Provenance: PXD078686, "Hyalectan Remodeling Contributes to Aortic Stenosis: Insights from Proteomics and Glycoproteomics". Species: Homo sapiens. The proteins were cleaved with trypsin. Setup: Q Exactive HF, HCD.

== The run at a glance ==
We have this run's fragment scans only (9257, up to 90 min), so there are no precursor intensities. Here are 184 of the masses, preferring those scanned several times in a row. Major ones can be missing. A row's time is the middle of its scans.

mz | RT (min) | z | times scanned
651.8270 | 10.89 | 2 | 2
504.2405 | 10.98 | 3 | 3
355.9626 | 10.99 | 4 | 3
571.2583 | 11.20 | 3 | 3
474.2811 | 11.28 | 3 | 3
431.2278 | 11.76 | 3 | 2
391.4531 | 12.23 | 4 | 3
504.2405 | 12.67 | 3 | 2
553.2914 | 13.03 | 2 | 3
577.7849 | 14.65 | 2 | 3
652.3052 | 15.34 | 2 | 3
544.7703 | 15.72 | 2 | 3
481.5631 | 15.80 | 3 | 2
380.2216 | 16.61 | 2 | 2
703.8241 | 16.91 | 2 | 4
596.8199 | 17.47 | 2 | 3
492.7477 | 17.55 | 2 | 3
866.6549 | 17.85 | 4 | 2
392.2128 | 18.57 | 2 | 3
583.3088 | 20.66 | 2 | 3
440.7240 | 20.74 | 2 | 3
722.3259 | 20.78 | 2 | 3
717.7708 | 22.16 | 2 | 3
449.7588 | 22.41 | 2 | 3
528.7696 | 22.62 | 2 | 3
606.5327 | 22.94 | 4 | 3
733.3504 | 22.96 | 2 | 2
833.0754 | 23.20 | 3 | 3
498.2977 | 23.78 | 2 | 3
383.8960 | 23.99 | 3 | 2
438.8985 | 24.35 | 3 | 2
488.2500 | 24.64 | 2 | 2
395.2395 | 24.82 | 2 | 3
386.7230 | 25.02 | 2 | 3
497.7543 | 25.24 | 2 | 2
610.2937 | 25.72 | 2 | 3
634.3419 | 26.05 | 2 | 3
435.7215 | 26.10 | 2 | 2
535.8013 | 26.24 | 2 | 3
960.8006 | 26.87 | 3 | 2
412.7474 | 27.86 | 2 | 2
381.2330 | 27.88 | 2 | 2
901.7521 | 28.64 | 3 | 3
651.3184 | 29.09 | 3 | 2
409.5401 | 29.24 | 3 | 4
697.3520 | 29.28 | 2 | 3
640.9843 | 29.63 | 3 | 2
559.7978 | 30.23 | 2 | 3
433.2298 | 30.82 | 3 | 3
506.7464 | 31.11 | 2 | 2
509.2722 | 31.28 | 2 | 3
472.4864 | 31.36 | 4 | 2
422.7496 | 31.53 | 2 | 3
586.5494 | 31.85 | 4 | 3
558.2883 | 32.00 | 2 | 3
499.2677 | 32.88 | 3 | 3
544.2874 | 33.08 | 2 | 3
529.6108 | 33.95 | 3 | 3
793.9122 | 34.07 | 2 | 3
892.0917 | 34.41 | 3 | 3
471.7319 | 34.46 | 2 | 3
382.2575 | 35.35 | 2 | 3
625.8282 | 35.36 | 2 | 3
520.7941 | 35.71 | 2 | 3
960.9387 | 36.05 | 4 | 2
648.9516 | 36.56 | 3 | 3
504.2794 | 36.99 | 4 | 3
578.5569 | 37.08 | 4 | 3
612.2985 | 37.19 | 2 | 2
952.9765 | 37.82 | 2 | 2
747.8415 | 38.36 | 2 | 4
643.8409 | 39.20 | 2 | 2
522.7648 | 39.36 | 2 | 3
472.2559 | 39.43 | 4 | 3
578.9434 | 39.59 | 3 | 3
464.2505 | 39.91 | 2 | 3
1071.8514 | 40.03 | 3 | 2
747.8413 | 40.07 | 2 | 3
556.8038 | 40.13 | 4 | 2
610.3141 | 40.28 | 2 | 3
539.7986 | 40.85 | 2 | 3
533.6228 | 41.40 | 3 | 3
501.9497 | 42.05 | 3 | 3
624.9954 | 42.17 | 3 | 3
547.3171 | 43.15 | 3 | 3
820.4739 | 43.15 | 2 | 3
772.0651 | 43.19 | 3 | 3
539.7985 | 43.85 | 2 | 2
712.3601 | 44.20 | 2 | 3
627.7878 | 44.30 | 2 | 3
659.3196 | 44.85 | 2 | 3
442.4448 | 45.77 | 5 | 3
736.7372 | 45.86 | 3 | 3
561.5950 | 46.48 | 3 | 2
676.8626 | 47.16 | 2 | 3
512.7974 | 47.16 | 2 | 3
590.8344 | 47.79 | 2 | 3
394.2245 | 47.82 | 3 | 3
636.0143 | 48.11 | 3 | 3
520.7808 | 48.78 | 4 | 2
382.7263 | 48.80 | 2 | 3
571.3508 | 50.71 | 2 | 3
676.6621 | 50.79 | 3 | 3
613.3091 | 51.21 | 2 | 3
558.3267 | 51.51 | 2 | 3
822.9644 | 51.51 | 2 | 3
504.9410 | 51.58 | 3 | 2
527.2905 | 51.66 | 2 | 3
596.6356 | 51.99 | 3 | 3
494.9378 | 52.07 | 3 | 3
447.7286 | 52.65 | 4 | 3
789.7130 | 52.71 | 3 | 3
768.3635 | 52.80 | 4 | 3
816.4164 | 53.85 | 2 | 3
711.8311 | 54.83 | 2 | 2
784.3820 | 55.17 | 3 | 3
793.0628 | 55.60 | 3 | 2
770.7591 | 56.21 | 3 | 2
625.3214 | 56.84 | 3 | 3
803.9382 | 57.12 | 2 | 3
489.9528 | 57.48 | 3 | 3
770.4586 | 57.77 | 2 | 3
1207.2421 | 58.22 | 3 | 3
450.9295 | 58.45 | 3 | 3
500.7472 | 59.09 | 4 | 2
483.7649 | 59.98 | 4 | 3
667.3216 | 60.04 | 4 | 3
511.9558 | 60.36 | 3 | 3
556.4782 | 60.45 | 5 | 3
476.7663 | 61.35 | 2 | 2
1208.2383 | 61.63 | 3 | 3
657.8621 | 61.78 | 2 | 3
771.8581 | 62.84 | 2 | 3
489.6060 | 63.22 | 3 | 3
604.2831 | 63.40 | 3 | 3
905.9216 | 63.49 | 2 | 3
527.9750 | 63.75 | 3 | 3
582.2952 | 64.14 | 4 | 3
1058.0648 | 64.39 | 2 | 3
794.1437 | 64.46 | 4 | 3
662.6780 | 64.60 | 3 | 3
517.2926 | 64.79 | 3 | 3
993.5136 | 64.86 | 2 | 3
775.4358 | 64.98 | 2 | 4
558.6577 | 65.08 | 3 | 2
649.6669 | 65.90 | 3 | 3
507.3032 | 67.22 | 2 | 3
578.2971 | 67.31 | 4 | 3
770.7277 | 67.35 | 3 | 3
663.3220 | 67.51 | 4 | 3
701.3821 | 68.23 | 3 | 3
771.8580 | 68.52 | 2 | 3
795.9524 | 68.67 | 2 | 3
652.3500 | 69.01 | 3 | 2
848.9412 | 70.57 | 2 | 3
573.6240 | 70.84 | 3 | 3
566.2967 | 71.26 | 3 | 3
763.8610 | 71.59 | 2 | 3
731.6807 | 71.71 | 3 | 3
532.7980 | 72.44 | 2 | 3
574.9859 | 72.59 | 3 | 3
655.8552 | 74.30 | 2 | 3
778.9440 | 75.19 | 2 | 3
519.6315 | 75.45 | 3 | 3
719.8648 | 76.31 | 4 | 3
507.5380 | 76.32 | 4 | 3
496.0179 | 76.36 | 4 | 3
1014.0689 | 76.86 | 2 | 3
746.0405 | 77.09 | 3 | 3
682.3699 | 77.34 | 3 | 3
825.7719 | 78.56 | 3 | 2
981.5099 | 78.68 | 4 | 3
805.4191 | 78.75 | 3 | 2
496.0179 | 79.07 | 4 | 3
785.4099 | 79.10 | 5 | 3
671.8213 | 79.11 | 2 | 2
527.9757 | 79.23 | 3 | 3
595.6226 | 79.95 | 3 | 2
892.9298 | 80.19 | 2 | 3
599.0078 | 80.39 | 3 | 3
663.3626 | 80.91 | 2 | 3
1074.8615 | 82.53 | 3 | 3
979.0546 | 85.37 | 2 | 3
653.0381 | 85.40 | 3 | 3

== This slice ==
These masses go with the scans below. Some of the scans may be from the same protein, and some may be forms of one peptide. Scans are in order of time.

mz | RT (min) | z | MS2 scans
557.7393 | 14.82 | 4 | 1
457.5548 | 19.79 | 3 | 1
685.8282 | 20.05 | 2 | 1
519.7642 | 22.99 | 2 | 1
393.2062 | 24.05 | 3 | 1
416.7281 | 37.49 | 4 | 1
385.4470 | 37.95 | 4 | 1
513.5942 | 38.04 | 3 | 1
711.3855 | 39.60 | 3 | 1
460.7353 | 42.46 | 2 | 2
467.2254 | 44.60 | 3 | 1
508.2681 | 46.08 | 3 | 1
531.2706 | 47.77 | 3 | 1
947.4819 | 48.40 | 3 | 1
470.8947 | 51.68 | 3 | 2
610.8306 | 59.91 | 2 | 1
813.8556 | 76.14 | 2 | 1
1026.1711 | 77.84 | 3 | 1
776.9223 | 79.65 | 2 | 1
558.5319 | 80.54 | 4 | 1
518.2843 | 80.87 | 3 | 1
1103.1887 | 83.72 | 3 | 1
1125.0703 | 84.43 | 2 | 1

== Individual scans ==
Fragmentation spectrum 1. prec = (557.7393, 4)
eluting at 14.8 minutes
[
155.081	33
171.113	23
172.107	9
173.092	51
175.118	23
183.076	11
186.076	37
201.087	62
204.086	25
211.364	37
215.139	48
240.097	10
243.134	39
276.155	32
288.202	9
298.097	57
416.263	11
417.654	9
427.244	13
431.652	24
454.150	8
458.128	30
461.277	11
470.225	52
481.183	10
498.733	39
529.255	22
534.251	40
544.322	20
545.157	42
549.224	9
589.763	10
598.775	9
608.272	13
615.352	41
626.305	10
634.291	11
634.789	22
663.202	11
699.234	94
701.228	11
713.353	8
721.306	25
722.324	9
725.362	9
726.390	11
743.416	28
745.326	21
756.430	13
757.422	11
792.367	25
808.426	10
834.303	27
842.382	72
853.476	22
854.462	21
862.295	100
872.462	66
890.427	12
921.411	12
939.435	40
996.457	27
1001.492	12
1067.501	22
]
Shortlist:
1. C(+57.02)HC(+57.02)SPGYVAEAGPPHC(+57.02)TAKE | firm
Protein: Latent-transforming growth factor beta-binding protein 2 (LTBP2, Q14767)
Fragment matches: 862.295 is b7, 699.234 is b6, 842.382 is y7, 201.087 is int(AE), 298.097 is b2, 470.225 is y8^2, 173.092 is int(TA), 545.157 is b4, 534.251 is y10^2, 939.435 is y8, 498.733 is y9^2, 155.081 is int(PG), 276.155 is y2, 458.128 is b3, 834.303 is a7, 996.457 is y9, 431.652 is b7^2, 171.113 is int(VA), 1067.501 is y10, 745.326 is y6, 608.272 is y5, 183.076 is int(AE-18), 634.291 is y12^2, 589.763 is y11-18^2, 481.183 is b8^2, 598.775 is y11^2

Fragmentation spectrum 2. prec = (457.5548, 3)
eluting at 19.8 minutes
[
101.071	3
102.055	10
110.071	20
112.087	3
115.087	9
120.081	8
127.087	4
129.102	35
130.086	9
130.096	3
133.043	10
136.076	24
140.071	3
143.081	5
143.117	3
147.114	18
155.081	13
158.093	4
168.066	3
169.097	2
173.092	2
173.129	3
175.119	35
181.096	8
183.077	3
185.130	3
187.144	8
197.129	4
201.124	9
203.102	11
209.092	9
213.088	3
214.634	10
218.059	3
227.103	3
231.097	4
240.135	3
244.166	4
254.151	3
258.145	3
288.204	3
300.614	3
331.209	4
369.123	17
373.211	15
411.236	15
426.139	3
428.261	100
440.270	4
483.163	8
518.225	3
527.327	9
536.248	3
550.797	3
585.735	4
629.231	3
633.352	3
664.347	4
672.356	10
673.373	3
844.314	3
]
Shortlist:
1. EPC(+57.02)GGQNTVPGVR | firm
Protein: Hyaluronan and proteoglycan link protein 1 (HAPLN1, P10915)
Fragment matches: 428.261 is y4, 175.119 is y1, 369.123 is b3-18, 411.236 is y4-17, 155.081 is int(PG), 133.043 is imm(C(cam)), 102.055 is a1, 214.634 is y4^2, 201.124 is int(TV), 209.092 is b2-18, 527.327 is y5, 483.163 is b5-18, 158.093 is y1-17, 197.129 is int(VP), 331.209 is y3, 127.087 is int(PG-28), 426.139 is b4-18, 101.071 is imm(Q), 173.129 is int(TV-28), 254.151 is int(VPG), 112.087 is imm(R-17), 629.231 is b6, 844.314 is b8, 227.103 is b2, 218.059 is int(C(+57.02)G)

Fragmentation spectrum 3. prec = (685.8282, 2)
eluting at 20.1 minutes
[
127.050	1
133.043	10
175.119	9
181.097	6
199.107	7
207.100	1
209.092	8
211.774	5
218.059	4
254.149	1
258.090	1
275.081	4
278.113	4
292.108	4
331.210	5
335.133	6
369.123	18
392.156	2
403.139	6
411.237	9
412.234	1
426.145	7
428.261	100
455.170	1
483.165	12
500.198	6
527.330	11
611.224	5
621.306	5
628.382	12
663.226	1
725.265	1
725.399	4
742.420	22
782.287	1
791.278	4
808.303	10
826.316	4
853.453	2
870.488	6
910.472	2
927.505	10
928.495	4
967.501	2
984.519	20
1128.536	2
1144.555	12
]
Same neutral mass as scan 2, in a different charge state and at about the same time. Recurring here: scan 2's y1, y3, y4 and y5.
Shortlist:
1. EPC(+57.02)GGQNTVPGVR | firm
Protein: Hyaluronan and proteoglycan link protein 1 (HAPLN1, P10915)
Fragment matches: 428.261 is y4, 742.420 is y7, 984.519 is y10, 369.123 is b3-18, 483.165 is b5-18, 1144.555 is y11, 628.382 is y6, 527.330 is y5, 133.043 is imm(C(cam)), 927.505 is y9, 175.119 is y1, 411.237 is y4-17, 209.092 is b2-18, 426.145 is b4-18, 199.107 is a2, 870.488 is y8, 403.139 is int(C(+57.02)GGQ), 621.306 is y12^2, 331.210 is y3, 611.224 is b6-18, 826.316 is b8-18, 275.081 is int(C(+57.02)GG), 218.059 is int(C(+57.02)G), 725.399 is y7-17, 967.501 is y10-17, 853.453 is y8-17, 910.472 is y9-17, 258.090 is int(PC(+57.02)), 725.265 is b7-18, 254.149 is int(VPG)

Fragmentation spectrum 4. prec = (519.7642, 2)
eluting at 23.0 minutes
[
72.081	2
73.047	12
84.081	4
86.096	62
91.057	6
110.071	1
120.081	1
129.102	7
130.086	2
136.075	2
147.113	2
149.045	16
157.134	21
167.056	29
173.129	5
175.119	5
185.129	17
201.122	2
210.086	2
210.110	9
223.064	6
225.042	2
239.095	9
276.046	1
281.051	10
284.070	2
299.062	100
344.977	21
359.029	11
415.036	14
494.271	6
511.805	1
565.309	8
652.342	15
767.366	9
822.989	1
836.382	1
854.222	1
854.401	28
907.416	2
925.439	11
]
Shortlist:
1. LASDDFRSK | firm
Protein: Keratin, type I cuticular Ha4 (KRT34, O76011) (or a close relative), a common contaminant
Fragment matches: 86.096 is imm(L/I), 854.401 is y7, 157.134 is a2, 185.129 is b2, 652.342 is y5, 925.439 is y8, 767.366 is y6, 129.102 is y1-18, 84.081 is imm(K-17), 130.086 is y1-17, 147.113 is y1, 120.081 is imm(F)

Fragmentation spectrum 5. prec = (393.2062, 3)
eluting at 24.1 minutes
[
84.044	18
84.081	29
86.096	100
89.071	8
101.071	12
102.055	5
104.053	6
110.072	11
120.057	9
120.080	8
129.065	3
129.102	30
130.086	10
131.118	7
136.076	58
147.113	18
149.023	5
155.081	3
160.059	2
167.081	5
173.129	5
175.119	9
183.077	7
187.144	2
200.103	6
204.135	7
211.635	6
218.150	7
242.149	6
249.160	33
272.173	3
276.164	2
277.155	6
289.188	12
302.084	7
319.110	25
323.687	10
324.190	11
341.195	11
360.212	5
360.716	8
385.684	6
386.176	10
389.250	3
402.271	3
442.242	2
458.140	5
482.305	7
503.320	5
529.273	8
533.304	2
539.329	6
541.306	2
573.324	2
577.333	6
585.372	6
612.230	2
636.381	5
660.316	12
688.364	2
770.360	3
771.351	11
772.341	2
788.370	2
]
Shortlist:
1. LYLQMSTHGK | firm
Protein: Cartilage acidic protein 1 (CRTAC1, Q9NQ79)
Fragment matches: 86.096 is imm(L/I), 136.076 is imm(Y), 249.160 is a2, 129.102 is y1-18, 84.081 is imm(K-17), 147.113 is y1, 84.044 is imm(Q-17), 660.316 is y6, 101.071 is imm(Q), 771.351 is y7-17, 110.072 is imm(H), 341.195 is y3, 130.086 is y1-17, 386.176 is y7-17^2, 529.273 is y5, 204.135 is y2, 277.155 is b2, 242.149 is int(LQ), 385.684 is y7-18^2, 104.053 is imm(M), 770.360 is y7-18, 442.242 is y4, 788.370 is y7

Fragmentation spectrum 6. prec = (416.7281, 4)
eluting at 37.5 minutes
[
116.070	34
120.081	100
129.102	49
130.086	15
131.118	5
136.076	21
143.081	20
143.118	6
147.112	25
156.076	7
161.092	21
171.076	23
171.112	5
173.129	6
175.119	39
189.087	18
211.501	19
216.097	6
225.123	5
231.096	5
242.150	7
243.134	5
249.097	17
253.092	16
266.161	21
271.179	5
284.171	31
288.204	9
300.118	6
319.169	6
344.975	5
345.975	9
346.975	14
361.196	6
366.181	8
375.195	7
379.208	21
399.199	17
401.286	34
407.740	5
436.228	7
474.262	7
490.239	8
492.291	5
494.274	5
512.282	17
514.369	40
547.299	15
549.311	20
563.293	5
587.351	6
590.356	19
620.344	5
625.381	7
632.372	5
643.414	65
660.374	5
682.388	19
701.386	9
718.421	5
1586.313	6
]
Shortlist:
1. IQHLQSQFGLLDHK | firm
Protein: Angiopoietin-related protein 4 (ANGPTL4, Q9BY76)
Fragment matches: 120.081 is imm(F), 129.102 is y1-18, 284.171 is y2, 147.112 is y1, 379.208 is b3, 266.161 is y2-18, 682.388 is y6, 399.199 is y3, 512.282 is y4, 130.086 is y1-17, 242.150 is b2, 361.196 is b3-18, 225.123 is b2-17, 492.291 is b4, 494.274 is y4-18

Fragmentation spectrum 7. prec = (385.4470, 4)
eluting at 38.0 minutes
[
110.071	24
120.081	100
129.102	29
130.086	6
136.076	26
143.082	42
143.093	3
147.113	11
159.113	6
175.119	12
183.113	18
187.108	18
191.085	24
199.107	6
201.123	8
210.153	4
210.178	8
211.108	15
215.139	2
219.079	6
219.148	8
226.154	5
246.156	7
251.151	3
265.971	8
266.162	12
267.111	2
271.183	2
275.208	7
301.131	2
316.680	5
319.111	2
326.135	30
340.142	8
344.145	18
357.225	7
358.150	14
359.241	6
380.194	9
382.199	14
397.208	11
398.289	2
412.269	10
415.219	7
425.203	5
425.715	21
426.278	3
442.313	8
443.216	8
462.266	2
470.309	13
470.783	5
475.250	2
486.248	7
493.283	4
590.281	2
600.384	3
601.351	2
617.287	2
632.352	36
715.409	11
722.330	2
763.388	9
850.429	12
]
Shortlist:
1. EVDVFVSMGYHKK | firm
Protein: Hyaluronan and proteoglycan link protein 1 (HAPLN1, P10915)
Fragment matches: 120.081 is imm(F), 632.352 is y5, 326.135 is b3-18, 129.102 is y1-18, 136.076 is imm(Y), 110.071 is imm(H), 191.085 is int(SM-28), 425.715 is y7^2, 187.108 is int(VS), 344.145 is b3, 211.108 is b2-18, 358.150 is int(GYH), 382.199 is y6^2, 266.162 is int(HK), 850.429 is y7, 147.113 is y1, 412.269 is y3, 763.388 is y6, 443.216 is b4, 201.123 is a2, 486.248 is int(GYHK), 415.219 is a4, 275.208 is y2, 130.086 is y1-17, 219.079 is int(SM), 159.113 is int(VS-28), 425.203 is b4-18, 316.680 is y5^2, 475.250 is y8^2, 301.131 is int(YH), 590.281 is b5

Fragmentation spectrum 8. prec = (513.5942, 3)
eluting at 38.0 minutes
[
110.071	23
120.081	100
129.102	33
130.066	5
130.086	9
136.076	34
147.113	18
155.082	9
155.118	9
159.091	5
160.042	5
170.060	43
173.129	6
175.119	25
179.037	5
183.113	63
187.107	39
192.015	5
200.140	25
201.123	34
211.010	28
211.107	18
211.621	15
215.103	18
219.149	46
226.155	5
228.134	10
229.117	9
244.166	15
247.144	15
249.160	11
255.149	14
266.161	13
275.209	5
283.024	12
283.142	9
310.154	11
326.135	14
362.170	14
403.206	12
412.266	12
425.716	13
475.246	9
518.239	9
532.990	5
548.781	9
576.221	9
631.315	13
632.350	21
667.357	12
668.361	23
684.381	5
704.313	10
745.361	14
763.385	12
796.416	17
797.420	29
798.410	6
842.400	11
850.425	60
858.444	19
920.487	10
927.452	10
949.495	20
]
The same neutral mass as scan 7, at another charge and at about the same time. The peaks in common include that scan's y1, y2, y3, y5, y6, y7, y7^2 and y8^2.
Shortlist:
1. EVDVFVSMGYHKK | firm
Protein: Hyaluronan and proteoglycan link protein 1 (HAPLN1, P10915)
Fragment matches: 120.081 is imm(F), 850.425 is y7, 201.123 is a2, 136.076 is imm(Y), 129.102 is y1-18, 110.071 is imm(H), 632.350 is y5, 949.495 is y8, 211.107 is b2-18, 147.113 is y1, 326.135 is b3-18, 362.170 is int(DVF), 425.716 is y7^2, 763.385 is y6, 412.266 is y3, 229.117 is b2, 130.086 is y1-17, 548.781 is y9^2, 475.246 is y8^2, 275.209 is y2

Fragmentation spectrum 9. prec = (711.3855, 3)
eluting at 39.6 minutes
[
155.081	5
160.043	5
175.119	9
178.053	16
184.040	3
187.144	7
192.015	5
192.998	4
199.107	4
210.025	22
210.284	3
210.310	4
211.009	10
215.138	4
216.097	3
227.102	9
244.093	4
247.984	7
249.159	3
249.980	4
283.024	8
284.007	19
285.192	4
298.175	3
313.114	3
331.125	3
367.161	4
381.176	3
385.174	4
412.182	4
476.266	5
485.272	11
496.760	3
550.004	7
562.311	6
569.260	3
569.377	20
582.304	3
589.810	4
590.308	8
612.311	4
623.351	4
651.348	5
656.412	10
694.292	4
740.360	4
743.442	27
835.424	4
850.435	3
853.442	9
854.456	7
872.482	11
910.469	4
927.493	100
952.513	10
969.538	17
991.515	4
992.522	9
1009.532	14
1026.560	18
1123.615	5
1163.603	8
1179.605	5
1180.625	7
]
Shortlist:
1. ITTVAHTEVGPGPESSPVVVR | firm
Protein: Receptor-type tyrosine-protein phosphatase S (PTPRS, Q13332)
Fragment matches: 743.442 is y7, 569.377 is y5, 1026.560 is y10, 969.538 is y9, 1009.532 is b10, 872.482 is y8, 485.272 is y9^2, 656.412 is y6, 952.513 is b9, 175.119 is y1, 853.442 is b8, 227.102 is int(PE), 1163.603 is b12, 1180.625 is y12, 187.144 is a2, 562.311 is y11^2, 1123.615 is y11, 476.266 is y9-18^2, 155.081 is int(GP), 215.138 is b2, 623.351 is b6, 835.424 is b8-18, 199.107 is int(PE-28), 285.192 is y5^2, 991.515 is b10-18, 298.175 is b3-18, 582.304 is b12^2, 381.176 is int(PGPE), 850.435 is y17-18^2

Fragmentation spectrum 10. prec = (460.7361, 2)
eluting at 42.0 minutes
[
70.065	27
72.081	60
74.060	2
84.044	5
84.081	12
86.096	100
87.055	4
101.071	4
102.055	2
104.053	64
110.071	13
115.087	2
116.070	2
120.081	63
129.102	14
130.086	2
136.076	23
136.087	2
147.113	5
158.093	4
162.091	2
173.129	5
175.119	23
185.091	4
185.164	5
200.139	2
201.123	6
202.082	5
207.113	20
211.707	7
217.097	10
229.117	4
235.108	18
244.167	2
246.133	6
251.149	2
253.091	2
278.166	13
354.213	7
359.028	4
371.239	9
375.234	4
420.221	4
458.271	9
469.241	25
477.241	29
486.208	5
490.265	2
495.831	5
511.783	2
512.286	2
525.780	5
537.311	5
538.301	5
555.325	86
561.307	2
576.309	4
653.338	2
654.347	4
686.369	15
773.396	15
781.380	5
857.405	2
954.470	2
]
Shortlist:
1. FSMPSPVR | firm
Protein: Cartilage acidic protein 1 (CRTAC1, Q9NQ79)
Fragment matches: 555.325 is y5, 104.053 is imm(M), 120.081 is imm(F), 72.081 is imm(V), 70.065 is imm(P), 175.119 is y1, 207.113 is a2, 235.108 is b2, 773.396 is y7, 686.369 is y6, 278.166 is y5^2, 217.097 is b2-18, 458.271 is y4, 371.239 is y3, 354.213 is y3-17, 538.301 is y5-17, 537.311 is y5-18, 158.093 is y1-17, 185.091 is int(PS)

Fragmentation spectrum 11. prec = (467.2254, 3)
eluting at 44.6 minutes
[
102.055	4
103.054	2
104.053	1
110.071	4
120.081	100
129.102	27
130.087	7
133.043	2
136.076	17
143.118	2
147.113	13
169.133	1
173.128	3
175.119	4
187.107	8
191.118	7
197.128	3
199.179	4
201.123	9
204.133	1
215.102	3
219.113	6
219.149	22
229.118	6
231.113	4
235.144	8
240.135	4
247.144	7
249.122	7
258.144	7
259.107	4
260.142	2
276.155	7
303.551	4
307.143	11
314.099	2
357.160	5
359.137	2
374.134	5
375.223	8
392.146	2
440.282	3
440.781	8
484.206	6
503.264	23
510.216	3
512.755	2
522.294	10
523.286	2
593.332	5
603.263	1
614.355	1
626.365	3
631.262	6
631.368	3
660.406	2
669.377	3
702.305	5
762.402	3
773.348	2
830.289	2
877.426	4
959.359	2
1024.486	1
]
Shortlist:
1. FVEFDMKPVC(+57.02)K | good
Protein: LIM and senescent cell antigen-like-containing domain protein 1 (LIMS1, P48059) (or a close relative)
Fragment matches: 120.081 is imm(F), 129.102 is y1-18, 503.264 is y4, 219.149 is a2, 147.113 is y1, 307.143 is y2, 201.123 is int(VE-28), 247.144 is b2, 130.087 is y1-17, 229.118 is int(VE), 374.134 is int(EFD-18), 357.160 is int(PVC(+57.02)), 877.426 is y7, 102.055 is imm(E), 197.128 is int(PV), 762.402 is y6, 631.368 is y5, 512.755 is y8^2, 392.146 is int(EFD), 133.043 is imm(C(cam)), 260.142 is int(MK), 169.133 is int(PV-28), 1024.486 is y8, 104.053 is imm(M)

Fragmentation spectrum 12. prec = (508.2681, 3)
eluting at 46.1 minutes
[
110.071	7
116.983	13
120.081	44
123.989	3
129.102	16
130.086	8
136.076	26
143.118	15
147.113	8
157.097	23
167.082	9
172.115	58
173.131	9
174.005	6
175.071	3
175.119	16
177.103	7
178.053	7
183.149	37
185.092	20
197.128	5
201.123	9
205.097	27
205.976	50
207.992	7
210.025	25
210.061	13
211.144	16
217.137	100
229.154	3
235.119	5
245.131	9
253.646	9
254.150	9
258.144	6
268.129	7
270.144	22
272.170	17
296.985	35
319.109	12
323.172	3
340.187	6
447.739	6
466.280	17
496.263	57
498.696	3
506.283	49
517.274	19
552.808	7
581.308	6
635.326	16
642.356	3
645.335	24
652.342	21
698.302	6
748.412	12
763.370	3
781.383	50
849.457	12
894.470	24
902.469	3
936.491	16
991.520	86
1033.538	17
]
Shortlist:
1. MISSLPIEADKYR | firm
Protein: Collagen alpha-6(VI) chain (COL6A6, A6NMZ7)
Fragment matches: 217.137 is a2, 991.520 is y8, 496.263 is y8^2, 781.383 is y6, 136.076 is imm(Y), 894.470 is y7, 652.342 is y5, 466.280 is y3, 635.326 is y5-17, 175.119 is y1, 245.131 is b2, 552.808 is y9^2, 340.187 is int(PIE), 581.308 is y4, 447.739 is y7^2, 763.370 is y6-18

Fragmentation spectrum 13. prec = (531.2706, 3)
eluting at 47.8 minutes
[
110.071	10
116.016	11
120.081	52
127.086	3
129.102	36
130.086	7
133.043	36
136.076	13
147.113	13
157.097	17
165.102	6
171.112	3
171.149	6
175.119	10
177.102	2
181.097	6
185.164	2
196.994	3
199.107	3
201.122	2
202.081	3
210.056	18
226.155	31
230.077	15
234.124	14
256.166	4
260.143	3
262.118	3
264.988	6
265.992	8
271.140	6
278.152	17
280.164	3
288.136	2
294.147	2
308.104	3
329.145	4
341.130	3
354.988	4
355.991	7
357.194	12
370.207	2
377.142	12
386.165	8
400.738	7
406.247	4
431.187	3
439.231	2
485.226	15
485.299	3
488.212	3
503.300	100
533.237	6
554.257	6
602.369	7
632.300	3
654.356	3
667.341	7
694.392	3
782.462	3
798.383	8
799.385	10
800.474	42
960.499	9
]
Shortlist:
1. VGVNDFC(+57.02)PTVPKMK | firm
Protein: Asporin (ASPN, Q9BXN1)
Fragment matches: 503.300 is y4, 120.081 is imm(F), 800.474 is y7, 129.102 is a2, 133.043 is imm(C(cam)), 226.155 is int(PK), 157.097 is b2, 278.152 is y2, 230.077 is int(ND), 147.113 is y1, 377.142 is int(NDF), 357.194 is int(PKM), 960.499 is y8, 386.165 is int(GVND), 130.086 is y1-17, 400.738 is y7^2, 602.369 is y5, 271.140 is int(GVN), 181.097 is int(PT-18), 406.247 is y3, 256.166 is b3, 329.145 is int(VND), 308.104 is int(FC(+57.02)), 199.107 is int(PT), 632.300 is b6, 171.112 is int(PT-28), 782.462 is y7-18, 202.081 is int(ND-28), 260.143 is y2-18, 370.207 is b4, 201.122 is int(TV)

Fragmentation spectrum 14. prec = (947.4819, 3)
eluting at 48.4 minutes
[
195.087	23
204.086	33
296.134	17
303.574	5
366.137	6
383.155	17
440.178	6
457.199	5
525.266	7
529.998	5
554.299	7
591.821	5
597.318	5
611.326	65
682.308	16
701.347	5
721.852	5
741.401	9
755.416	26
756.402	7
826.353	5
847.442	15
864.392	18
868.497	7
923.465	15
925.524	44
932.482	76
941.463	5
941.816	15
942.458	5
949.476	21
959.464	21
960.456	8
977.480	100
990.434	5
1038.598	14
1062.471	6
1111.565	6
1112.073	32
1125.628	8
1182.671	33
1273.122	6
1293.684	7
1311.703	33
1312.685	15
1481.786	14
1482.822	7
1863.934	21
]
Shortlist: unidentified

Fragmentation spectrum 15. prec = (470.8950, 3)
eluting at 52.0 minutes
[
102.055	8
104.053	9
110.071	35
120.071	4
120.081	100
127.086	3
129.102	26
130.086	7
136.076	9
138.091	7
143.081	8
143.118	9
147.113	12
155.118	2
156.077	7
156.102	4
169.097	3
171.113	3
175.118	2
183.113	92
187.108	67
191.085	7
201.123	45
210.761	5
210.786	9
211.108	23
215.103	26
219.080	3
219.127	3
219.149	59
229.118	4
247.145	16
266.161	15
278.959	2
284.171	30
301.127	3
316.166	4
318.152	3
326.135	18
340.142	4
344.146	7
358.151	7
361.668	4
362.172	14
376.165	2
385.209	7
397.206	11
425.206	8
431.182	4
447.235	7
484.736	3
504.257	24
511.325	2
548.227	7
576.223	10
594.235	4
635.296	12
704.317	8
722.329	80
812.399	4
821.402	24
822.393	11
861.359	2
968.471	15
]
Compared with scan 7, the neutral mass is about 128.10 Da lighter. Recurring here: scan 7's b3 and y1. Shifted by that mass, divided by the ion's charge: scan 7's y3 to 284.171 (y2 here), y5 to 504.257 (y4 here), y6 to 635.296 (y5 here), y6^2 to 318.152 (y5^2 here), y7 to 722.329 (y6 here).
Shortlist:
1. EVDVFVSMGYHK | firm
Protein: Hyaluronan and proteoglycan link protein 1 (HAPLN1, P10915)
Fragment matches: 120.081 is imm(F), 722.329 is y6, 187.108 is int(VS), 219.149 is int(VF-28), 201.123 is a2, 110.071 is imm(H), 284.171 is y2, 129.102 is y1-18, 215.103 is int(VD), 821.402 is y7, 504.257 is y4, 211.108 is b2-18, 326.135 is b3-18, 247.145 is int(VF), 266.161 is y2-18, 968.471 is y8, 362.172 is int(DVF), 635.296 is y5, 147.113 is y1, 136.076 is imm(Y), 104.053 is imm(M), 102.055 is a1, 425.206 is b4-18, 704.317 is y6-18, 344.146 is b3, 358.151 is int(GYH), 447.235 is y3, 130.086 is y1-17, 191.085 is int(SM-28), 229.118 is b2, 361.668 is y6^2, 301.127 is int(YH), 484.736 is y8^2, 318.152 is y5^2, 169.097 is int(VS-18), 219.080 is int(SM)

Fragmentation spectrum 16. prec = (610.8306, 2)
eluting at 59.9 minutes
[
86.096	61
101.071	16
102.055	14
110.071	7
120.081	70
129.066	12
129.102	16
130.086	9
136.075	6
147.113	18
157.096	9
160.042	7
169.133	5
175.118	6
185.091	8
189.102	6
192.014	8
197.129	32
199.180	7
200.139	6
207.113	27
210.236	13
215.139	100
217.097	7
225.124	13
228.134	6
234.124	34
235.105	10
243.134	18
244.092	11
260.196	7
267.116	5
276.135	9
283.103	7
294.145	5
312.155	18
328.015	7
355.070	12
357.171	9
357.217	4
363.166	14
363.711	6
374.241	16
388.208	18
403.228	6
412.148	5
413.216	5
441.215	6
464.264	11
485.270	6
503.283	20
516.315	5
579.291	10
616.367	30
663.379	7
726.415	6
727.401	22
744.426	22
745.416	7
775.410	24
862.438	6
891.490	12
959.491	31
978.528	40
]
Shortlist:
1. EISFQIENIK | firm
Protein: Collagen alpha-6(VI) chain (COL6A6, A6NMZ7)
Fragment matches: 215.139 is a2, 120.081 is imm(F), 86.096 is imm(L/I), 978.528 is y8, 616.367 is y5, 744.426 is y6, 727.401 is y6-17, 503.283 is y4, 147.113 is y1, 312.155 is b3-18, 243.134 is b2, 101.071 is imm(Q), 374.241 is y3, 129.102 is y1-18, 363.166 is int(SFQ), 102.055 is a1, 225.124 is b2-18, 891.490 is y7, 244.092 is int(EN), 276.135 is int(FQ), 130.086 is y1-17, 260.196 is y2, 228.134 is int(NI), 363.711 is y6-18^2, 485.270 is y4-18, 200.139 is int(NI-28), 726.415 is y6-18, 357.217 is y3-17
Probably co-isolated: NFPSPVDAAFR (2+, m/z 610.81): 175.118 is y1, 464.264 is y4, 579.291 is y5, 775.410 is y7, 862.438 is y8, 959.491 is y9

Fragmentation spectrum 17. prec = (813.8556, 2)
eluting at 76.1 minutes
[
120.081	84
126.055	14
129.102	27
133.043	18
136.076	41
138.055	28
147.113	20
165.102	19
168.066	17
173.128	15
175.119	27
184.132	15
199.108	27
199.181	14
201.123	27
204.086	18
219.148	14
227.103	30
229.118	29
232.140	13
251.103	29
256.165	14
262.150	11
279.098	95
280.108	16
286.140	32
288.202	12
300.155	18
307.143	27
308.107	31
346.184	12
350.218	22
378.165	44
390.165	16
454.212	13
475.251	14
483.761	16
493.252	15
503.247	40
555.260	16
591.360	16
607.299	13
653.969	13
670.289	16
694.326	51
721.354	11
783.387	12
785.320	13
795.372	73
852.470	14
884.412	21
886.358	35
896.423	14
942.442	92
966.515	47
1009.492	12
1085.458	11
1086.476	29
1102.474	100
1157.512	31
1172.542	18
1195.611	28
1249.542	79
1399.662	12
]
Shortlist:
1. YDVFC(+57.02)FTSNFNGR | firm
Protein: Hyaluronan and proteoglycan link protein 1 (HAPLN1, P10915)
Fragment matches: 1102.474 is y9, 279.098 is b2, 942.442 is y8, 120.081 is imm(F), 1249.542 is y10, 795.372 is y7, 694.326 is y6, 378.165 is b3, 136.076 is imm(Y), 308.107 is int(FC(+57.02)), 251.103 is a2, 175.119 is y1, 133.043 is imm(C(cam)), 493.252 is y4, 607.299 is y5, 232.140 is y2, 346.184 is y3

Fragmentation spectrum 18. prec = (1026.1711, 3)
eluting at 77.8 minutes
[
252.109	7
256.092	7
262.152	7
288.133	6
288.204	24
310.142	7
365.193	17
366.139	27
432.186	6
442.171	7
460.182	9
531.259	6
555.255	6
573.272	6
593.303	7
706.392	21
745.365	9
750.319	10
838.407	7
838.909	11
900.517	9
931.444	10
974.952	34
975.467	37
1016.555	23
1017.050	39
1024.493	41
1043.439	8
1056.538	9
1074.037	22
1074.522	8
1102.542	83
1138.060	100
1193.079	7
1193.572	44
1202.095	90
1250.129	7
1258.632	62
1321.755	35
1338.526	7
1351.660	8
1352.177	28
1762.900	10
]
Shortlist:
1. VN(+0.98)GTWLQAGVVSWGEGC(+57.02)AQPNRPGIYTR at M+2 | good
2. VNGTWLQAGVVSWGEGC(+57.02)AQPNRPGIYTR at M+3 | speculative
Protein: Tryptase beta-2 (TPSB2, P20231) (or a close relative)
Fragment matches under the best match: 1138.060 is y21^2, 1202.095 is y22^2, 1102.542 is y20^2, 1258.632 is y23^2, 1193.572 is y22-17^2, 1024.493 is y18^2, 974.952 is y17^2, 1074.037 is y19^2, 706.392 is y6, 838.909 is y15^2 iso1, 931.444 is y16^2, 745.365 is y13^2, 460.182 is int(N(+0.98)GTW), 1351.660 is y24^2, 838.407 is y15^2, 1250.129 is y23-17^2, 1193.079 is y22-18^2, 288.133 is int(TW)

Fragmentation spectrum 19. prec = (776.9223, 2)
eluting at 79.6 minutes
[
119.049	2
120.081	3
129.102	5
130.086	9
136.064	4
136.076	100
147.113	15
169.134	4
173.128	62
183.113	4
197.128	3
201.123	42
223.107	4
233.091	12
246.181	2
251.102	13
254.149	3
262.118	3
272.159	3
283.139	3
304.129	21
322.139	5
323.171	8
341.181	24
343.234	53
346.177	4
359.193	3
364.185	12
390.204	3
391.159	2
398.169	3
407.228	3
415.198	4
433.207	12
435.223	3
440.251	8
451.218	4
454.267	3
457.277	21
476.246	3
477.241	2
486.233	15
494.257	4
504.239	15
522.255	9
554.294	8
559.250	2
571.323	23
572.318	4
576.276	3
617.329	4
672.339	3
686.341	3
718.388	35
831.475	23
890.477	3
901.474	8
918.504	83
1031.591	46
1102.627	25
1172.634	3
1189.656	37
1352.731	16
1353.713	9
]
Shortlist:
1. SLYSAISLFNNPVK | firm
Protein: Asporin (ASPN, Q9BXN1)
Fragment matches: 136.076 is imm(Y), 918.504 is y8, 173.128 is a2, 343.234 is y3, 1031.591 is y9, 201.123 is b2, 1189.656 is y11, 718.388 is y6, 1102.627 is y10, 831.475 is y7, 571.323 is y5, 304.129 is int(YSA-18), 457.277 is y4, 1352.731 is y12, 147.113 is y1, 251.102 is int(YS), 364.185 is b3, 233.091 is int(YS-18), 433.207 is b4-18, 130.086 is y1-17, 522.255 is b5, 901.474 is y8-17, 440.251 is y4-17, 554.294 is y5-17, 322.139 is int(YSA), 129.102 is y1-18, 346.177 is b3-18, 494.257 is a5, 169.134 is int(PV-28), 183.113 is b2-18, 223.107 is int(YS-28), 451.218 is b4, 617.329 is b6-18, 272.159 is int(SAI), 197.128 is int(PV), 120.081 is imm(F), 254.149 is int(SAI-18), 435.223 is int(LYSA), 1172.634 is y11-17, 359.193 is int(SAIS), 262.118 is int(FN), 246.181 is y2

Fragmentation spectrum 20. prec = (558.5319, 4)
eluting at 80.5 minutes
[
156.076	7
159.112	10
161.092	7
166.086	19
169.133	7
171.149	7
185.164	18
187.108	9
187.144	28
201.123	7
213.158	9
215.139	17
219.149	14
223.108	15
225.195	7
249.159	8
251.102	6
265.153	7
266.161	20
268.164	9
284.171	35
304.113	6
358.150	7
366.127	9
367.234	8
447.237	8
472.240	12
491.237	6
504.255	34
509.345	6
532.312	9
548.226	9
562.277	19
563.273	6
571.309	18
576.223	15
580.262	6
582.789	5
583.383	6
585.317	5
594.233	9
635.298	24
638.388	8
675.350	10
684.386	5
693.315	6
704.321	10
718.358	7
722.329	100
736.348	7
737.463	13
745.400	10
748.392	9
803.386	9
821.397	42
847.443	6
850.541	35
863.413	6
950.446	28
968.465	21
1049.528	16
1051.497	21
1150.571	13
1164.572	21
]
Against scan 15, this peptide measures about 820.44 Da heavier. Shared peaks include scan 15's y2, y3, y4, y5, y6, y7 and y8. Shifted by that mass: scan 15's b3 to 1164.572 (b10 here).
Shortlist:
1. LTSDYLKEVDVFVSMGYHK | firm
Protein: Hyaluronan and proteoglycan link protein 1 (HAPLN1, P10915)
Fragment matches: 722.329 is y6, 821.397 is y7, 284.171 is y2, 504.255 is y4, 950.446 is y8-18, 187.144 is a2, 635.298 is y5, 1164.572 is b10, 968.465 is y8, 266.161 is y2-18, 215.139 is b2, 1049.528 is y9-18, 472.240 is int(KEVD), 159.112 is int(VS-28), 704.321 is y6-18, 187.108 is int(VS), 803.386 is y7-18, 366.127 is int(SDY), 447.237 is y3, 358.150 is int(GYH), 304.113 is int(TSD), 580.262 is b5, 582.789 is b10^2

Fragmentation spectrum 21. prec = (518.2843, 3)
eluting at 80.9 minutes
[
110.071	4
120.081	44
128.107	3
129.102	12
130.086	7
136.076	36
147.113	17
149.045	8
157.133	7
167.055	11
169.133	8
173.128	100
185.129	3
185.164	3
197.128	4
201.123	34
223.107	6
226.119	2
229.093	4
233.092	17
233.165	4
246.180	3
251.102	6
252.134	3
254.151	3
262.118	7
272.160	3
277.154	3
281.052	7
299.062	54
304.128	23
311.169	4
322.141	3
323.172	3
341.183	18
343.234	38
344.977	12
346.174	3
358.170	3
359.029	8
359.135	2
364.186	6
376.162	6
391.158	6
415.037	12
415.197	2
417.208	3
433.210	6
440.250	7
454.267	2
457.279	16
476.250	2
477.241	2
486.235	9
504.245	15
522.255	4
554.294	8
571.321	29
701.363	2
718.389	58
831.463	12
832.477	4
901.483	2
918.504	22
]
The same neutral mass as scan 19, in a different charge state. The peaks in common include that scan's y1, y2, y3, y4, y5, y6, y7 and y8.
Shortlist:
1. SLYSAISLFNNPVK | firm
Protein: Asporin (ASPN, Q9BXN1)
Fragment matches: 173.128 is a2, 718.389 is y6, 120.081 is imm(F), 343.234 is y3, 136.076 is imm(Y), 201.123 is b2, 571.321 is y5, 304.128 is int(YSA-18), 918.504 is y8, 147.113 is y1, 233.092 is int(YS-18), 457.279 is y4, 504.245 is b5-18, 831.463 is y7, 129.102 is y1-18, 169.133 is int(PV-28), 554.294 is y5-17, 440.250 is y4-17, 157.133 is int(AI-28), 130.086 is y1-17, 262.118 is int(FN), 251.102 is int(YS), 223.107 is int(YS-28), 364.186 is b3, 433.210 is b4-18, 376.162 is int(FNN), 229.093 is int(NN), 197.128 is int(PV), 311.169 is int(NPV), 522.255 is b5, 322.141 is int(YSA), 272.160 is int(SAI), 246.180 is y2, 185.129 is int(AI), 254.151 is int(SAI-18), 346.174 is b3-18, 277.154 is int(LY), 701.363 is y6-17, 901.483 is y8-17

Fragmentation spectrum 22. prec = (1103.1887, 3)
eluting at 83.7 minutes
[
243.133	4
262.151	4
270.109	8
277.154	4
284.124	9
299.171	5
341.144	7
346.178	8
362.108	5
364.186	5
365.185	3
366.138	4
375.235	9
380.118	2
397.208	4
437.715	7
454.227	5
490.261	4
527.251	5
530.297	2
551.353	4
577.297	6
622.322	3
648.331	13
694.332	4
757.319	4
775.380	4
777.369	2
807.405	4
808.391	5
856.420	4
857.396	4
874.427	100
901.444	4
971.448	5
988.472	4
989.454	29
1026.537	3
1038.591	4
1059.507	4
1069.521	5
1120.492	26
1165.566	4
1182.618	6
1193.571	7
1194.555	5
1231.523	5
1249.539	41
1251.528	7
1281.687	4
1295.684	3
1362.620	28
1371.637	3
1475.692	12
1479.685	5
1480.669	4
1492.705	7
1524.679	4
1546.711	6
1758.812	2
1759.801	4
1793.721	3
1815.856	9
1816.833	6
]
Shortlist:
1. YSIYIANYAYGNVGPDALIEMDPEASDLSR | firm
Protein: Cartilage acidic protein 1 (CRTAC1, Q9NQ79)
Fragment matches: 874.427 is y8, 1249.539 is y11, 989.454 is y9, 1362.620 is y12, 1120.492 is y10, 648.331 is y6, 1475.692 is y13, 375.235 is y3, 284.124 is int(PDA), 1815.856 is y17, 346.178 is b3-18, 270.109 is int(GPD), 437.715 is y8^2, 341.144 is int(GPDA), 1492.705 is b13, 577.297 is y5, 1231.523 is y11-18, 808.391 is b7-17, 527.251 is b4, 299.171 is int(IAN), 971.448 is b8-17, 364.186 is b3, 988.472 is b8, 243.133 is int(IE), 262.151 is y2, 807.405 is b7-18, 1059.507 is b9, 277.154 is int(IY), 397.208 is int(PDAL), 857.396 is y8-17, 1759.801 is y16 iso1, 856.420 is y8-18, 490.261 is y4, 622.322 is b5-18, 1758.812 is y16, 777.369 is y7

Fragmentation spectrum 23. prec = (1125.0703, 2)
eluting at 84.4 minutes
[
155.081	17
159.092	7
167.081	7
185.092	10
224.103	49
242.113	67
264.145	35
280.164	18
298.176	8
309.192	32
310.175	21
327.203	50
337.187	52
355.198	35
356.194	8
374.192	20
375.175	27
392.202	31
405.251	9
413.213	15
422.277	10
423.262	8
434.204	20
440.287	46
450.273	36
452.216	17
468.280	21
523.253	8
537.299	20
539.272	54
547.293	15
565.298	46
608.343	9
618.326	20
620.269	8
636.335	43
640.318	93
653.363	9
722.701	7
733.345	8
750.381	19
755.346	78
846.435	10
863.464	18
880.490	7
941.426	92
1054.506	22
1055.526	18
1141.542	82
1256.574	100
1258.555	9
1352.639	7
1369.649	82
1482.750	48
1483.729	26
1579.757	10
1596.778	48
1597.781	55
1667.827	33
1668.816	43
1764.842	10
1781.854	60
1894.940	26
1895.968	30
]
Shortlist:
1. GPSLLNANLLDSLWDTFQN(+0.98)K at M+2 | fair
2. GPSLLNANLLDSLWDTFQ(+0.98)NK at M+2 | speculative
Protein: Collagen alpha-6(VI) chain (COL6A6, A6NMZ7), if the peptide is right
Fragment matches under the best match: 242.113 is b3, 337.187 is b4-18, 327.203 is a4, 224.103 is b3-18, 565.298 is b6-17, 440.287 is a5, 636.335 is b7-17, 450.273 is b5-18, 355.198 is b4, 468.280 is b5, 750.381 is b8-17, 280.164 is int(PSL-18), 863.464 is b9-17, 155.081 is b2, 413.213 is int(LNAN), 653.363 is b7, 298.176 is int(PSL), 880.490 is b9, 159.092 is imm(W)

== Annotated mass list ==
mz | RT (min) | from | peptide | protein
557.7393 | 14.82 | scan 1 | C(+57.02)HC(+57.02)SPGYVAEAGPPHC(+57.02)TAKE | LTBP2
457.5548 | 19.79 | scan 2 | EPC(+57.02)GGQNTVPGVR | HAPLN1
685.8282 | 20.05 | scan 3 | EPC(+57.02)GGQNTVPGVR | HAPLN1
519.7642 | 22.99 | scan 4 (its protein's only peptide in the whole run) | LASDDFRSK | KRT34 (or a close relative), a contaminant (rests on one peptide)
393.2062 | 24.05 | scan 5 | LYLQMSTHGK | CRTAC1
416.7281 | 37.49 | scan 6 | IQHLQSQFGLLDHK | ANGPTL4
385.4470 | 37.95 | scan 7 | EVDVFVSMGYHKK | HAPLN1
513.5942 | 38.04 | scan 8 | EVDVFVSMGYHKK | HAPLN1
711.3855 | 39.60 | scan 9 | ITTVAHTEVGPGPESSPVVVR | PTPRS
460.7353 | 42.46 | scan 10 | FSMPSPVR | CRTAC1
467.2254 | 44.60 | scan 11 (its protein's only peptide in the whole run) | FVEFDMKPVC(+57.02)K | LIMS1 (or a close relative) (rests on one peptide)
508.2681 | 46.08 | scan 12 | MISSLPIEADKYR | COL6A6
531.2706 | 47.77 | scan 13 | VGVNDFC(+57.02)PTVPKMK | ASPN
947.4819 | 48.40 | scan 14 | unassigned | -
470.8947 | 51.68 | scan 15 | EVDVFVSMGYHK | HAPLN1
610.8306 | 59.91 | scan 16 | EISFQIENIK | COL6A6
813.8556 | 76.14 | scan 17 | YDVFC(+57.02)FTSNFNGR | HAPLN1
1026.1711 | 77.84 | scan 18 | VN(+0.98)GTWLQAGVVSWGEGC(+57.02)AQPNRPGIYTR at M+2 | TPSB2 (or a close relative)
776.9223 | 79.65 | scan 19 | SLYSAISLFNNPVK | ASPN
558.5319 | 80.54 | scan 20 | LTSDYLKEVDVFVSMGYHK | HAPLN1
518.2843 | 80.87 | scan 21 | SLYSAISLFNNPVK | ASPN
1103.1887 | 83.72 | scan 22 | YSIYIANYAYGNVGPDALIEMDPEASDLSR | CRTAC1
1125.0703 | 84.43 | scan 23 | GPSLLNANLLDSLWDTFQN(+0.98)K at M+2 (uncertain) | COL6A6, if the peptide is right

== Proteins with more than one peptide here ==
- Scans 2, 3, 7, 8, 15, 17 and 20: 5 peptides of Hyaluronan and proteoglycan link protein 1 (HAPLN1, P10915). These scans cover residues 84-103, 224-236 and 248-260 of its 354 residues.
- Scans 5, 10 and 22: 3 peptides of Cartilage acidic protein 1 (CRTAC1, Q9NQ79). These scans cover residues 191-220, 319-328 and 339-346 of its 661 residues.
- Scans 12 and 16: 2 peptides of Collagen alpha-6(VI) chain (COL6A6, A6NMZ7). These scans cover residues 53-65 and 1062-1071 of its 2263 residues. Scan 23 may belong here too.
- Scans 13, 19 and 21: 2 peptides of Asporin (ASPN, Q9BXN1). These scans cover residues 327-340 and 342-355 of its 380 residues.